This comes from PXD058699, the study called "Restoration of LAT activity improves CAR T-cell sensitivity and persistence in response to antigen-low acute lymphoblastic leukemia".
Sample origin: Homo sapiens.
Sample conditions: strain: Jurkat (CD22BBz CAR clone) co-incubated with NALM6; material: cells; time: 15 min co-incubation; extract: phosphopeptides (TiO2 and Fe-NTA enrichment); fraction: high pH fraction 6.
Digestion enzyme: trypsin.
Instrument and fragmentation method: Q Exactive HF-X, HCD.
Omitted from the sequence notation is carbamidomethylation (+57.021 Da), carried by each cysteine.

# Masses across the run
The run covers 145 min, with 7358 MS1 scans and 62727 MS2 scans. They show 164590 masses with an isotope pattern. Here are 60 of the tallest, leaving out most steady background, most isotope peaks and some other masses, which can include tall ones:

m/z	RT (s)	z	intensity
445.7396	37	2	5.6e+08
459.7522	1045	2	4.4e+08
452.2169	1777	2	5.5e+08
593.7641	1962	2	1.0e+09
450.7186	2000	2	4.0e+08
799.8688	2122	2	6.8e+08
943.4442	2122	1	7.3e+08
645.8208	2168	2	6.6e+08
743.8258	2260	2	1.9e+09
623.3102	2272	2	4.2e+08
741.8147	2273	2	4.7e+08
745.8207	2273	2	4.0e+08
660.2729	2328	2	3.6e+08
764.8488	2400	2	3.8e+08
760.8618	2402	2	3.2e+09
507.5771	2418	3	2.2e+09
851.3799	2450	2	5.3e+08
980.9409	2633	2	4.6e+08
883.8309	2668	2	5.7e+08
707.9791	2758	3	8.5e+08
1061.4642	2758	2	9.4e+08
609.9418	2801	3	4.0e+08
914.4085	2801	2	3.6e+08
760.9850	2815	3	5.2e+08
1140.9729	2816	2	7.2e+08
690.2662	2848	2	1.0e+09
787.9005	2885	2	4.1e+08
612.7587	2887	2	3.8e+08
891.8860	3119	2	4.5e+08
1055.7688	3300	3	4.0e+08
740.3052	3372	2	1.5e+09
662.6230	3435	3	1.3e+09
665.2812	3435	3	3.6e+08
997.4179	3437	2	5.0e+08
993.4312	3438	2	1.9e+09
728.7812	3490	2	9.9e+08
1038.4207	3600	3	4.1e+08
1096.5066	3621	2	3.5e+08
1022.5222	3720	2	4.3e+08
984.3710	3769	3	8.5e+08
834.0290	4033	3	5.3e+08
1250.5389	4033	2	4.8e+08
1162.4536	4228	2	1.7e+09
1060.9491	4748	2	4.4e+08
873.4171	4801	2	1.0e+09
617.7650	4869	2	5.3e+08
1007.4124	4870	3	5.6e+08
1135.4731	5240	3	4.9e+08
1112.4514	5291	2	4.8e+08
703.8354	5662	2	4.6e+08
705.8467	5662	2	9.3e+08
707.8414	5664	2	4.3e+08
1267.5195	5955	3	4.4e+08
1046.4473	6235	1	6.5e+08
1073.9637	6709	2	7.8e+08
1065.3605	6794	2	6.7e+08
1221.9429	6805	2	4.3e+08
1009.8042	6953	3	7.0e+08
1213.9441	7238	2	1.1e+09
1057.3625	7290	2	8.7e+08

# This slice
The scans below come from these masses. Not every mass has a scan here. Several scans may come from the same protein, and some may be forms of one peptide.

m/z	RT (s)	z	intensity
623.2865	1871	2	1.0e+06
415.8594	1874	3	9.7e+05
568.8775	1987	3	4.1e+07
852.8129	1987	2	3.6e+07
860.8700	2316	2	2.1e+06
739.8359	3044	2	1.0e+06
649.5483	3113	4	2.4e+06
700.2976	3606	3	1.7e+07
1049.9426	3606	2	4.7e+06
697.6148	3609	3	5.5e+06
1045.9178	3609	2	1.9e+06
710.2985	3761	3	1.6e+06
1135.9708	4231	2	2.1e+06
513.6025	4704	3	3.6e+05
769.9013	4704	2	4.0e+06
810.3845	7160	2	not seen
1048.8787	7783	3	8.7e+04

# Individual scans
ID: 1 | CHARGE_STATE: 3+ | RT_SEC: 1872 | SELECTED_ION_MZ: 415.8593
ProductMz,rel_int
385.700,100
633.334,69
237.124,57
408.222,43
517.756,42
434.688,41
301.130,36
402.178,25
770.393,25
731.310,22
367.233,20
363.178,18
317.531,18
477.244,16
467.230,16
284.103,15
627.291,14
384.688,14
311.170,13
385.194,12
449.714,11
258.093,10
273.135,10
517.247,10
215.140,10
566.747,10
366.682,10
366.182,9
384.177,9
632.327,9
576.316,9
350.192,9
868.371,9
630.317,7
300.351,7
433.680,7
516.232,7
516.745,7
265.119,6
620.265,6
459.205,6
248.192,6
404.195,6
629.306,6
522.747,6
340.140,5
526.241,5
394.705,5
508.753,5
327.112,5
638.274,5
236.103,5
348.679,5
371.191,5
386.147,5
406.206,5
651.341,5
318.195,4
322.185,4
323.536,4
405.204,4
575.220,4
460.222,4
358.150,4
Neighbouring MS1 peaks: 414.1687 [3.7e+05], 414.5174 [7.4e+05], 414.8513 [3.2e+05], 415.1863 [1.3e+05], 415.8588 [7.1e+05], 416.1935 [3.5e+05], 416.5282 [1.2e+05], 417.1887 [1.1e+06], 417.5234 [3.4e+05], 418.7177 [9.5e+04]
Interpretation: LTYHGVS(+79.97)PCK(+4.03), 0.99
From: E3 ubiquitin-protein ligase RNF14 (RNF14, Q9UBS8)
Fragment annotation: y2 +CK(+4.03) = 311.170, y3 +P = 408.222, y4 +S(+79.97) = 575.220, y6 +GV = 731.310, y7 +H = 868.371, y7++ = 434.688, y9++ +TY = 566.747, b2 +LT = 215.140, y4-H3PO4 = 477.244, y5-H3PO4 = 576.316, y6-H3PO4 = 633.334, y7-H3PO4 = 770.393, y7-H3PO4++ = 385.700, y8-H3PO4++ = 467.230, y9-H3PO4++ = 517.756, b8-H2O++ = 459.205, internal-TY-CO = 237.124, internal-PC = 258.093, internal-TY = 265.119, internal-YH-CO = 273.135, internal-YH = 301.130, internal-YHG = 358.150, internal-TYH = 402.178

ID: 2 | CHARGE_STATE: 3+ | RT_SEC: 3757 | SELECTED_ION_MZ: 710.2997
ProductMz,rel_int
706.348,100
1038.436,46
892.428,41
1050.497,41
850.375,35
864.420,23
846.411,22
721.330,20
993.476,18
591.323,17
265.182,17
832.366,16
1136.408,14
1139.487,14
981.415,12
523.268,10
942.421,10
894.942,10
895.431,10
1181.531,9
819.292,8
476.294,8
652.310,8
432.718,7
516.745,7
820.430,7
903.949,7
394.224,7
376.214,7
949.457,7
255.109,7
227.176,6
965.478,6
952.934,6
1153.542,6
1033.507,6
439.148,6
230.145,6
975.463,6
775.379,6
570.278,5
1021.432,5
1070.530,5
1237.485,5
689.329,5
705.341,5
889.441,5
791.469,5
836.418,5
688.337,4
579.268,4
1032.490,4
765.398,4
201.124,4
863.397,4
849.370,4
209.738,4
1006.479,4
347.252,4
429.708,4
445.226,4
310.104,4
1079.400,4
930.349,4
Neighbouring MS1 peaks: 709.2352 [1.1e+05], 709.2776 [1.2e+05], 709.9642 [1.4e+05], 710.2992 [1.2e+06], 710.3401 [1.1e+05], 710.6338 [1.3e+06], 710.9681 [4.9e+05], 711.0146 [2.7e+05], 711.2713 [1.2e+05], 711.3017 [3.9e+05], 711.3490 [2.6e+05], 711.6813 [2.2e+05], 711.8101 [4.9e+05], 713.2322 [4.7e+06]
Interpretation: R(+6.02)LAEDDWTGMES(+79.97)EEENK(+4.03), 0.99
From: Snurportin-1 (SNUPN, O95149)
Fragment annotation: y2 +NK(+4.03) = 265.182, y3 +E = 394.224, y4 +E = 523.268, y5 +E = 652.310, y8 +MES(+79.97) = 1079.400, y9 +G = 1136.408, b3 +R(+6.02)LA = 347.252, b4 +E = 476.294, b5 +D = 591.323, b6 +D = 706.348, b7 +W = 892.428, b8 +T = 993.476, b9 +G = 1050.497, b10 +M = 1181.531, y3-H2O = 376.214, y6-H3PO4 = 721.330, y7-H3PO4 = 850.375, y7-H2O = 930.349, y8-H3PO4 = 981.415, y9-H3PO4 = 1038.436, y10-H3PO4 = 1139.487, b6-H2O = 688.337, b6-NH3 = 689.329, b8-H2O = 975.463, b9-H2O = 1032.490, b9-H2O++ = 516.745, a8 = 965.478, a10 = 1153.542

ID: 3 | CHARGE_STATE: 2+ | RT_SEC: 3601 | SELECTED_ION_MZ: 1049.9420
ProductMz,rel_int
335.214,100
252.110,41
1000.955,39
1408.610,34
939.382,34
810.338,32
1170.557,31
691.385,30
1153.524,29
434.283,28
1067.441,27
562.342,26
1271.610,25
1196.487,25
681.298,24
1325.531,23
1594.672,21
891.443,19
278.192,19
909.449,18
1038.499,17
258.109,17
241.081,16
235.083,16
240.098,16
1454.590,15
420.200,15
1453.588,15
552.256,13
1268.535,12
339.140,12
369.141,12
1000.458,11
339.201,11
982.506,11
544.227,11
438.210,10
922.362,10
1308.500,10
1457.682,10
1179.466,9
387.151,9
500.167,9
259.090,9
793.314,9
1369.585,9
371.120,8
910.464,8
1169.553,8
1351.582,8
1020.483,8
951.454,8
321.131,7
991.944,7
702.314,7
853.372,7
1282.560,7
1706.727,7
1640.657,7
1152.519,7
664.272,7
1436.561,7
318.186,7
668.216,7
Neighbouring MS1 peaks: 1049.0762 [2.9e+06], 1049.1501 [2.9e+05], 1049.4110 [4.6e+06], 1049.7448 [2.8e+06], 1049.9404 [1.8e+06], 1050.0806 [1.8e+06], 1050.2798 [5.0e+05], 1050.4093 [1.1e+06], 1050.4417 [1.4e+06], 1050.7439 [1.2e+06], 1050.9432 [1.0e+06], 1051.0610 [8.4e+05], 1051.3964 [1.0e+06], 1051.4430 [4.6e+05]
Interpretation: LAEDDWTGMES(+79.97)EEENK(+4.03)K(+4.03), 0.90
From: Snurportin-1 (SNUPN, O95149)
Fragment annotation: y10 = 1268.535, y11 +T = 1369.585, b5 = 544.227, y8-H3PO4 = 982.506, y10-H3PO4 = 1170.557, y11-H3PO4 = 1271.610, y11-H2O = 1351.582, y12-H3PO4 = 1457.682, prec-H3PO4++ = 1000.955

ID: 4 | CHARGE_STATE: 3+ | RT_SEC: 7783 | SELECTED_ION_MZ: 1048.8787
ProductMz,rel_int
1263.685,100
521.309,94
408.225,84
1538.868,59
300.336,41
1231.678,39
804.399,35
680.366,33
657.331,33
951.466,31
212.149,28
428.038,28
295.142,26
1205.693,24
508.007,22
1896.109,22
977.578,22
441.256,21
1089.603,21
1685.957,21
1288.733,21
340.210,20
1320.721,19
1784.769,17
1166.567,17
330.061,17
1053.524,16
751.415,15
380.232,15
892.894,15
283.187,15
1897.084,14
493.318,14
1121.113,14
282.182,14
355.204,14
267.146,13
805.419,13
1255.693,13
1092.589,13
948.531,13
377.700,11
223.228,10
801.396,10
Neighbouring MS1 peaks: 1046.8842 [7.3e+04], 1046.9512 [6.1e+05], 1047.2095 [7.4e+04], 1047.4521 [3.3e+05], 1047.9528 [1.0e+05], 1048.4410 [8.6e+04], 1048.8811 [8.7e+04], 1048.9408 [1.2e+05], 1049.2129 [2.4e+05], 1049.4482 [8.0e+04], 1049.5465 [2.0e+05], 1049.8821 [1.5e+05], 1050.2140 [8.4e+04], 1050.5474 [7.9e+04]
Interpretation: GS(+79.97)PALLPSTPTM(+15.99)PLFPHVLDLLAPLDSSR(+6.02), 0.90
From: Zinc finger CCCH domain-containing protein 7B (ZC3H7B, Q9UGR2)
Fragment annotation: y3 +SSR(+6.02) = 355.204, y6 +PLD = 680.366, y7 +A = 751.415, y9 +LL = 977.578, y10 +D = 1092.589, y11 +L = 1205.693, y14 +PHV = 1538.868, y15 +F = 1685.957, y17 +PL = 1896.109, y17++ = 948.531, y20++ +PTM(+15.99) = 1121.113, y23++ +PST = 1263.685, y23-CH4SO++ = 1231.678, b4-H3PO4 = 295.142, b5-H3PO4 = 408.225, b6-H3PO4 = 521.309, internal-PAL = 282.182

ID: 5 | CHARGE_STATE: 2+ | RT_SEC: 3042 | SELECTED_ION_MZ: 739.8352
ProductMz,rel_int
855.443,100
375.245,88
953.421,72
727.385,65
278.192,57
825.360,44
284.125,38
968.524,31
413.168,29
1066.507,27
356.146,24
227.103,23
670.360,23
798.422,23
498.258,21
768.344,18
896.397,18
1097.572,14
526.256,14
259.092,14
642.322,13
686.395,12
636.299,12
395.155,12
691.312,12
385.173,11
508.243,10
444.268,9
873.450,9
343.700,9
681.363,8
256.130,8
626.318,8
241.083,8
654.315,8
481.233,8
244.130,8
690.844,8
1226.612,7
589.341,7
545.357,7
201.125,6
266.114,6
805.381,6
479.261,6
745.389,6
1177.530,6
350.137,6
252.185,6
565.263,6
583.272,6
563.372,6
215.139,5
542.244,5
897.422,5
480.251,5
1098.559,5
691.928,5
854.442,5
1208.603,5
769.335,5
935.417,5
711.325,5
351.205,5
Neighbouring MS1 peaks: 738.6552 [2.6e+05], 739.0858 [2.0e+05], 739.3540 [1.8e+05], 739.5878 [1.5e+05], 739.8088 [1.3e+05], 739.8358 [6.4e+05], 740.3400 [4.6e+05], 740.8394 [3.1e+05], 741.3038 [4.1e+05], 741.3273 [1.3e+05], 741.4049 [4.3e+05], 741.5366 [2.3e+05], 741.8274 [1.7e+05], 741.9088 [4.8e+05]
Interpretation: GPEELGAGPES(+79.97)PPR(+6.02), 0.99
From: BEN domain-containing protein 5 (BEND5, Q7L4P6)
Fragment annotation: y2 +PR(+6.02) = 278.192, y3 +P = 375.245, y4 +S(+79.97) = 542.244, y6 +PE = 768.344, y7 +G = 825.360, y8 +A = 896.397, y9 +G = 953.421, y10 +L = 1066.507, b3 +GPE = 284.125, b4 +E = 413.168, b5 +L = 526.256, b6 +G = 583.272, b7 +A = 654.315, b8 +G = 711.325, y4-H3PO4 = 444.268, y6-H3PO4 = 670.360, y7-H3PO4 = 727.385, y8-H3PO4 = 798.422, y9-H3PO4 = 855.443, y9-H2O = 935.417, y10-H3PO4 = 968.524, y11-H3PO4 = 1097.572, y11-H2O = 1177.530, y12-H3PO4 = 1226.612, b3-H2O = 266.114, b4-H2O = 395.155, b5-H2O = 508.243, b6-H2O = 565.263, b7-H2O = 636.299, a3 = 256.130, a4 = 385.173, a5 = 498.258, a7 = 626.318, prec-H3PO4++ = 690.844, internal-PE = 227.103, internal-EE-H2O = 241.083, internal-EE = 259.092, internal-PEE = 356.146

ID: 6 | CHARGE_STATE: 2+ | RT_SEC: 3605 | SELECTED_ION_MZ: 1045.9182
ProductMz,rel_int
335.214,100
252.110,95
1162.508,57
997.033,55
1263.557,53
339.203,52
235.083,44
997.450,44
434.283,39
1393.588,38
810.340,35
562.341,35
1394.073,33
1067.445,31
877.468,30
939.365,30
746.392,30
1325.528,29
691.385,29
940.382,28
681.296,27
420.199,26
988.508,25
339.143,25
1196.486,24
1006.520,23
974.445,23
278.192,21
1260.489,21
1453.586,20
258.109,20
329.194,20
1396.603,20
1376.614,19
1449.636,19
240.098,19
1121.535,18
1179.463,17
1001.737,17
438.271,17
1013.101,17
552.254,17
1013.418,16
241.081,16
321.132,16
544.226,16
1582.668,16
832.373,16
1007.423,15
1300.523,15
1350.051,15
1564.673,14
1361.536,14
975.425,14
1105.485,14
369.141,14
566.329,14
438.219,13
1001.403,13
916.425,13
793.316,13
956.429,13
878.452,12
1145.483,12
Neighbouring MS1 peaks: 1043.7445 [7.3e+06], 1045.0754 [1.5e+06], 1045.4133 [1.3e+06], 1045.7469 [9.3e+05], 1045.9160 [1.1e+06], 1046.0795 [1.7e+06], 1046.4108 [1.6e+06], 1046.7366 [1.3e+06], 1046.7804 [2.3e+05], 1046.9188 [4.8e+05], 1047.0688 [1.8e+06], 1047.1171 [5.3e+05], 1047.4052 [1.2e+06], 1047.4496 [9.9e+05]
Relative to scan 3, the neutral mass is about 8.05 Da lighter. Shared peaks include scan 3's b5. Moved by the same mass: that scan's y10 to 1260.489, y11 to 1361.536.
Interpretation: LAEDDWTGMES(+79.97)EEENKK, 0.90
From: Snurportin-1 (SNUPN, O95149)
Fragment annotation: y10 = 1260.489, y11 +T = 1361.536, b5 = 544.226, y8-H3PO4 = 974.445, y9-H3PO4 = 1105.485, y10-H3PO4 = 1162.508, y11-H3PO4 = 1263.557, y12-H3PO4 = 1449.636, y13-H3PO4 = 1564.673, y16-H3PO4++ = 940.382, b9-H2O = 1001.403

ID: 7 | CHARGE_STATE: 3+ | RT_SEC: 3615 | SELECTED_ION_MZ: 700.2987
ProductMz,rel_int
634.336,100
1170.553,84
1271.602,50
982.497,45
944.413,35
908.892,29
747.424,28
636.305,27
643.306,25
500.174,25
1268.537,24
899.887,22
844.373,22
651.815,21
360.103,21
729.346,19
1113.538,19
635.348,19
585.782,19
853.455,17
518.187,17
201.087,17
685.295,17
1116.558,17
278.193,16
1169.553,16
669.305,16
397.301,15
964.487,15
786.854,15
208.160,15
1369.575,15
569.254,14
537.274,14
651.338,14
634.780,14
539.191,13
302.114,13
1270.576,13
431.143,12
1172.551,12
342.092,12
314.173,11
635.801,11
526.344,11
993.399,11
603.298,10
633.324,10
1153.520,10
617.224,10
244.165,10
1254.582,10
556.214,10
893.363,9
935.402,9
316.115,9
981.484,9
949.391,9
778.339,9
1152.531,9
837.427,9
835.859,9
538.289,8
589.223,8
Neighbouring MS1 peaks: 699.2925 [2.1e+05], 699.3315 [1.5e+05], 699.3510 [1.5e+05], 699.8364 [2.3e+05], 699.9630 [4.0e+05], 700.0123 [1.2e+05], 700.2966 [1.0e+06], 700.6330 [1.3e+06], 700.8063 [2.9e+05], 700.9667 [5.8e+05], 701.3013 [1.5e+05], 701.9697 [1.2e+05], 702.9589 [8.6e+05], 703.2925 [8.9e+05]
Interpretation: LAEDDWTGMES(+79.97)EEENK(+4.03)K(+4.03), 0.99
From: Snurportin-1 (SNUPN, O95149)
Fragment annotation: y3 +NK(+4.03)K(+4.03) = 397.301, y4 +E = 526.344, y10 = 1268.537, y10++ = 634.780, y11 +T = 1369.575, y11++ = 685.295, y12++ +W = 778.339, y13++ +D = 835.859, y14++ +D = 893.363, y16++ +AE = 993.399, b3 +LAE = 314.173, y7-H3PO4 = 853.455, y8-H3PO4 = 982.497, y9-H3PO4 = 1113.538, y10-H3PO4 = 1170.553, y10-H3PO4++ = 585.782, y11-H3PO4 = 1271.602, y11-H3PO4++ = 636.305, y12-H3PO4++ = 729.346, y13-H3PO4++ = 786.854, y14-H3PO4++ = 844.373, y15-H3PO4++ = 908.892, y16-H3PO4++ = 944.413, internal-AE = 201.087, internal-DW = 302.114, internal-AED = 316.115, internal-EDD-H2O = 342.092, internal-EDD = 360.103, internal-AEDD = 431.143, internal-DDWT = 518.187

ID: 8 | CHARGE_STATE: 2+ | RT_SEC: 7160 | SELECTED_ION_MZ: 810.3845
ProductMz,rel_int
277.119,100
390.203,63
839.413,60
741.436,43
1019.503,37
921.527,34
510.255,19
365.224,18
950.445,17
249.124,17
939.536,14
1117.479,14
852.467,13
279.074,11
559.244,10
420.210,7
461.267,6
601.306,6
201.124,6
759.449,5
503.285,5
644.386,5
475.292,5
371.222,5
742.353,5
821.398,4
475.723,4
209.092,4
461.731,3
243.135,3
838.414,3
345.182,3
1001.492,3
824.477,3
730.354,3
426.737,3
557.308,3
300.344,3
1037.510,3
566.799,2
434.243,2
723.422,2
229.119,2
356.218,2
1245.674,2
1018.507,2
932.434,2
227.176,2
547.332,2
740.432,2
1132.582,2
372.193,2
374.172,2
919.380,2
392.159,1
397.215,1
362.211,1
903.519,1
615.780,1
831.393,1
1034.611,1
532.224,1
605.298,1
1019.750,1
Interpretation: FELLPT(+79.97)PPLS(+79.97)PSR(+6.02), 0.98
From: Myc proto-oncogene protein (MYC, P01106) (or a close relative)
Fragment annotation: y3 +PSR(+6.02) = 365.224, y4 +S(+79.97) = 532.224, y6 +PL = 742.353, y7 +P = 839.413, y7++ = 420.210, y9 +PT(+79.97) = 1117.479, y9++ = 559.244, y10++ +L = 615.780, b2 +FE = 277.119, b3 +L = 390.203, b4 +L = 503.285, y4-H3PO4 = 434.243, y5-H3PO4 = 547.332, y6-H3PO4 = 644.386, y7-H3PO4 = 741.436, y7-H2O = 821.398, y7-H3PO4++ = 371.222, y8-H3PO4++ = 461.731, y9-H3PO4 = 1019.503, y9-H3PO4++ = 510.255, y10-H3PO4 = 1132.582, y10-H3PO4++ = 566.799, y11-H3PO4 = 1245.674, b3-H2O = 372.193, a2 = 249.124, a3 = 362.211, a4 = 475.292, internal-LL = 227.176, internal-EL = 243.135, internal-PT(+79.97) = 279.074, internal-ELL = 356.218, internal-LPT(+79.97) = 392.159

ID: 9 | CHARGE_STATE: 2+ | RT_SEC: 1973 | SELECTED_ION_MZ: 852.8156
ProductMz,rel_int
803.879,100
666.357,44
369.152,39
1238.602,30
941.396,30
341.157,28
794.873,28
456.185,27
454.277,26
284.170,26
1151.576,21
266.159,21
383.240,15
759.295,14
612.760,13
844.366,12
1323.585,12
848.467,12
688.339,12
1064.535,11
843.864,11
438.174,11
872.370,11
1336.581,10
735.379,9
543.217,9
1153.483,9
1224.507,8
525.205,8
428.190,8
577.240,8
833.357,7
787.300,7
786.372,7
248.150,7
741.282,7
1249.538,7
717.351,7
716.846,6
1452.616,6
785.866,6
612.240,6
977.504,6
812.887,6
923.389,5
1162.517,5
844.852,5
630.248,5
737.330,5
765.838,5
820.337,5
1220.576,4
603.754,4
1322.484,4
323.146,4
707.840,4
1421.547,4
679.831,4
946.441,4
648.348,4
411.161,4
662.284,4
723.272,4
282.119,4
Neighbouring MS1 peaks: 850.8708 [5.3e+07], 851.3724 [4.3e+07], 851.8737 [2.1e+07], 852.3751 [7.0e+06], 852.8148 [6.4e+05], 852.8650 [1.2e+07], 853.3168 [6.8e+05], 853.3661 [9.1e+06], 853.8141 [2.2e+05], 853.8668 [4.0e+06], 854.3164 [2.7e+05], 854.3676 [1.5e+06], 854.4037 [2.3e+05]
Interpretation: GSSHS(+79.97)PDHPGCLMEN, 0.90
From: Snurportin-1 (SNUPN, O95149)
Fragment annotation: y6 = 723.272, y7 +P = 820.337, b4 = 369.152, b5-H3PO4 = 438.174, b8-H3PO4 = 787.300, b10-H3PO4 = 941.396, a4 = 341.157

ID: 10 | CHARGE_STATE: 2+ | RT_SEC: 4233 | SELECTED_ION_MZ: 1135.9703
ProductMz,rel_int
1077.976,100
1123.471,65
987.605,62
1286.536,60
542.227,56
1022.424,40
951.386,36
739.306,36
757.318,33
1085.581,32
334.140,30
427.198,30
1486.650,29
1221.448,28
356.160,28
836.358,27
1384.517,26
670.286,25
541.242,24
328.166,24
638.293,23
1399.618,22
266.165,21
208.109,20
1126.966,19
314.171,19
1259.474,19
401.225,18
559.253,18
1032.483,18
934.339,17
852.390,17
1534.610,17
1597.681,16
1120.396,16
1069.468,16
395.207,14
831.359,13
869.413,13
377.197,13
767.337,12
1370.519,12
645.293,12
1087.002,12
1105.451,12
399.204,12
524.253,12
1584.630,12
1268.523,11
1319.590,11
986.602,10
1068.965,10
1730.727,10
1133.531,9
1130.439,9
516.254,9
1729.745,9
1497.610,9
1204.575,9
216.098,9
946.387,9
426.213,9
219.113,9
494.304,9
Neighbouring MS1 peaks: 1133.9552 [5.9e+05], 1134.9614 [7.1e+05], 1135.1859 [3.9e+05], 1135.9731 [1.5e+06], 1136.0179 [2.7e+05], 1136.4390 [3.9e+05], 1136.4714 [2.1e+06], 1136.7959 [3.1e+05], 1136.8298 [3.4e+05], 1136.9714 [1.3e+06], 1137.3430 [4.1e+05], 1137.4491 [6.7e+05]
Interpretation: QPFADQSLYTADS(+79.97)ENEEDK(+4.03), 0.99
From: Lysine-specific demethylase 7A (KDM7A, Q6ZMT4)
Fragment annotation: y2 +DK(+4.03) = 266.165, y3 +E = 395.207, y4 +E = 524.253, y5 +N = 638.293, y6 +E = 767.337, y7 +S(+79.97) = 934.339, y9 +AD = 1120.396, y10 +T = 1221.448, y11 +Y = 1384.517, y12 +L = 1497.610, y13 +S = 1584.630, b5 = 559.253, y3-H2O = 377.197, y7-H3PO4 = 836.358, y8-H3PO4 = 951.386, y9-H3PO4 = 1022.424, y10-H3PO4 = 1123.471, y11-H3PO4 = 1286.536, y12-H3PO4 = 1399.618, y13-H3PO4 = 1486.650, y15-H3PO4 = 1729.745, b2-H2O = 208.109, b3-NH3 = 356.160, b4-H2O = 426.213, b4-NH3 = 427.198, b5-H2O = 541.242, b5-NH3 = 542.227, b6-NH3 = 670.286, b7-NH3 = 757.318, b8-H2O = 869.413, b9-H2O = 1032.483, b10-H2O = 1133.531, b11-H2O = 1204.575, b12-H2O = 1319.590, prec-H2O++ = 1126.966, internal-QS = 216.098, internal-FA = 219.113, internal-FAD = 334.140

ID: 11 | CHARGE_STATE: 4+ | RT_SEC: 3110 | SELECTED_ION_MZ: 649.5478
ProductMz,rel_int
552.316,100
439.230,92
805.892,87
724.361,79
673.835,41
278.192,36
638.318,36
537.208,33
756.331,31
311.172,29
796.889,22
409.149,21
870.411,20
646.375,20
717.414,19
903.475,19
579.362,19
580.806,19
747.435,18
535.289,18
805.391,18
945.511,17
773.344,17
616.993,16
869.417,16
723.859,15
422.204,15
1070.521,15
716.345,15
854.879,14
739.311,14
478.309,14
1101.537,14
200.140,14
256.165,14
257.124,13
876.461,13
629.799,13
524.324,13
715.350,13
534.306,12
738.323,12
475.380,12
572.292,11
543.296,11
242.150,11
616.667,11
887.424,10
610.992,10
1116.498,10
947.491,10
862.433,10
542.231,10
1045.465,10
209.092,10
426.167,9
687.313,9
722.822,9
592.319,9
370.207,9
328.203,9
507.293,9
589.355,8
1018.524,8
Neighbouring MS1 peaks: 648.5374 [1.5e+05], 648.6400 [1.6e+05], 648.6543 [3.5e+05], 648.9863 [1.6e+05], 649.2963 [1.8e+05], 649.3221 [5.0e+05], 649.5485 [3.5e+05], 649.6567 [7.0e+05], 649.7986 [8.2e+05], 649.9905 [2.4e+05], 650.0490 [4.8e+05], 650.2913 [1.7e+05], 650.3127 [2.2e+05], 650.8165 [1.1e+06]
Interpretation: QPFADQSLYTADS(+79.97)ENEEDK(+4.03)R(+6.02)R(+6.02), 0.90
From: Lysine-specific demethylase 7A (KDM7A, Q6ZMT4)
Fragment annotation: y3 +K(+4.03)R(+6.02)R(+6.02) = 475.380, y11++ = 722.822, y12++ +T = 773.344, y13++ +Y = 854.879, b6 = 687.313, b8 +SL = 887.424, y7-NH3 = 945.511, y9-H3PO4++ = 580.806, y10-H3PO4++ = 638.318, y11-H3PO4++ = 673.835, y12-H3PO4++ = 724.361, y13-H3PO4++ = 805.892, y14-H3PO4++ = 862.433, b2-NH3 = 209.092, b7-H2O = 756.331, b8-H2O = 869.417

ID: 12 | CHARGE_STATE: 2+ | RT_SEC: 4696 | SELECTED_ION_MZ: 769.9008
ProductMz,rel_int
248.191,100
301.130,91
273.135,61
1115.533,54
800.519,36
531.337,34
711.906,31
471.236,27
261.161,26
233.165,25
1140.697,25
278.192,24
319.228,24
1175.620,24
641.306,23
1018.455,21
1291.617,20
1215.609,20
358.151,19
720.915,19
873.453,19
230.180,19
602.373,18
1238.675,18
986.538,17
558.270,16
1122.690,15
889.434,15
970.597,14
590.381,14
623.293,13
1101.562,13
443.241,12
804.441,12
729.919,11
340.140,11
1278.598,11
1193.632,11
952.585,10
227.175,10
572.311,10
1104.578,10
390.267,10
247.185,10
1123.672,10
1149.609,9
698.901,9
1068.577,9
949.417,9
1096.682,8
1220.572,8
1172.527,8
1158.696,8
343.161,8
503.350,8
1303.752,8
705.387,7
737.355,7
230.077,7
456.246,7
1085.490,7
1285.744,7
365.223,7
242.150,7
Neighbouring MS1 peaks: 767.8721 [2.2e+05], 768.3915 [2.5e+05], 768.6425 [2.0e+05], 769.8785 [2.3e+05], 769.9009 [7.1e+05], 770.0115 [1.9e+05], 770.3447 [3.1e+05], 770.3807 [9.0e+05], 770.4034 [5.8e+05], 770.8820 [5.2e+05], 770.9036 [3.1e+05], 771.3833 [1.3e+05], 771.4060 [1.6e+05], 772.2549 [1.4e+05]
Interpretation: HYGITS(+79.97)PISLAAPK(+4.03), 0.85; or HYGIT(+79.97)SPISLAAPK(+4.03), 0.15
The peaks do not settle the modification site.
From: Poly(A) polymerase alpha (PAPOLA, P51003)
Fragment annotation (best match): y2 +PK(+4.03) = 248.191, y3 +A = 319.228, y4 +A = 390.267, y5 +L = 503.350, y6 +S = 590.381, y8 +PI = 800.519, y12 = 1238.675, b2 +HY = 301.130, b3 +G = 358.151, b4 +I = 471.236, b8 = 949.417, b11 +SLA = 1220.572, b12 +A = 1291.617, y2-H2O = 230.180, y10-H3PO4 = 970.597, y12-H3PO4 = 1140.697, y13-H3PO4 = 1303.752, b3-H2O = 340.140, b6-H3PO4 = 641.306, b12-H3PO4 = 1193.632, a2 = 273.135, a4 = 443.241, prec-H3PO4++ = 720.915

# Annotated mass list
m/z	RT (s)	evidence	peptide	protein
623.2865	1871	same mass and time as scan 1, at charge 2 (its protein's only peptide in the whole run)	LTYHGVS(+79.97)PCK(+4.03)	RNF14 (rests on one peptide)
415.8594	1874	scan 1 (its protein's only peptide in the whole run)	LTYHGVS(+79.97)PCK(+4.03)	RNF14 (rests on one peptide)
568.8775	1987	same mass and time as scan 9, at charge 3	GSSHS(+79.97)PDHPGCLMEN	SNUPN
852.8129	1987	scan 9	GSSHS(+79.97)PDHPGCLMEN	SNUPN
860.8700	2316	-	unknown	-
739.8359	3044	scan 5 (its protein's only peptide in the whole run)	GPEELGAGPES(+79.97)PPR(+6.02)	BEND5 (rests on one peptide)
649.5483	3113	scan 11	QPFADQSLYTADS(+79.97)ENEEDK(+4.03)R(+6.02)R(+6.02)	KDM7A
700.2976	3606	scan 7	LAEDDWTGMES(+79.97)EEENK(+4.03)K(+4.03)	SNUPN
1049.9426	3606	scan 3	LAEDDWTGMES(+79.97)EEENK(+4.03)K(+4.03)	SNUPN
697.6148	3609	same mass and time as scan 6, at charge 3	LAEDDWTGMES(+79.97)EEENKK	SNUPN
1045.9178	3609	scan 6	LAEDDWTGMES(+79.97)EEENKK	SNUPN
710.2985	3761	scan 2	R(+6.02)LAEDDWTGMES(+79.97)EEENK(+4.03)	SNUPN
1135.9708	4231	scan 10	QPFADQSLYTADS(+79.97)ENEEDK(+4.03)	KDM7A
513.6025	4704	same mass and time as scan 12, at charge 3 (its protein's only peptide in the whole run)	HYGITS(+79.97)PISLAAPK(+4.03) (site uncertain)	PAPOLA (rests on one peptide)
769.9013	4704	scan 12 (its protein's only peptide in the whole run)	HYGITS(+79.97)PISLAAPK(+4.03) (site uncertain)	PAPOLA (rests on one peptide)
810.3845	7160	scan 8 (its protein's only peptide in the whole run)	FELLPT(+79.97)PPLS(+79.97)PSR(+6.02)	MYC (or a close relative) (rests on one peptide)
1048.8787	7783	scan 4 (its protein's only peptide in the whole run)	GS(+79.97)PALLPSTPTM(+15.99)PLFPHVLDLLAPLDSSR(+6.02)	ZC3H7B (rests on one peptide)

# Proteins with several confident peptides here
- Scans 2, 3, 6, 7 and 9: 3 peptides of Snurportin-1 (SNUPN, O95149). These scans cover residues 64-81 and 346-360 of its 360 residues.
- Scans 10 and 11: 2 peptides of Lysine-specific demethylase 7A (KDM7A, Q6ZMT4). These scans cover residues 592-612 of its 941 residues.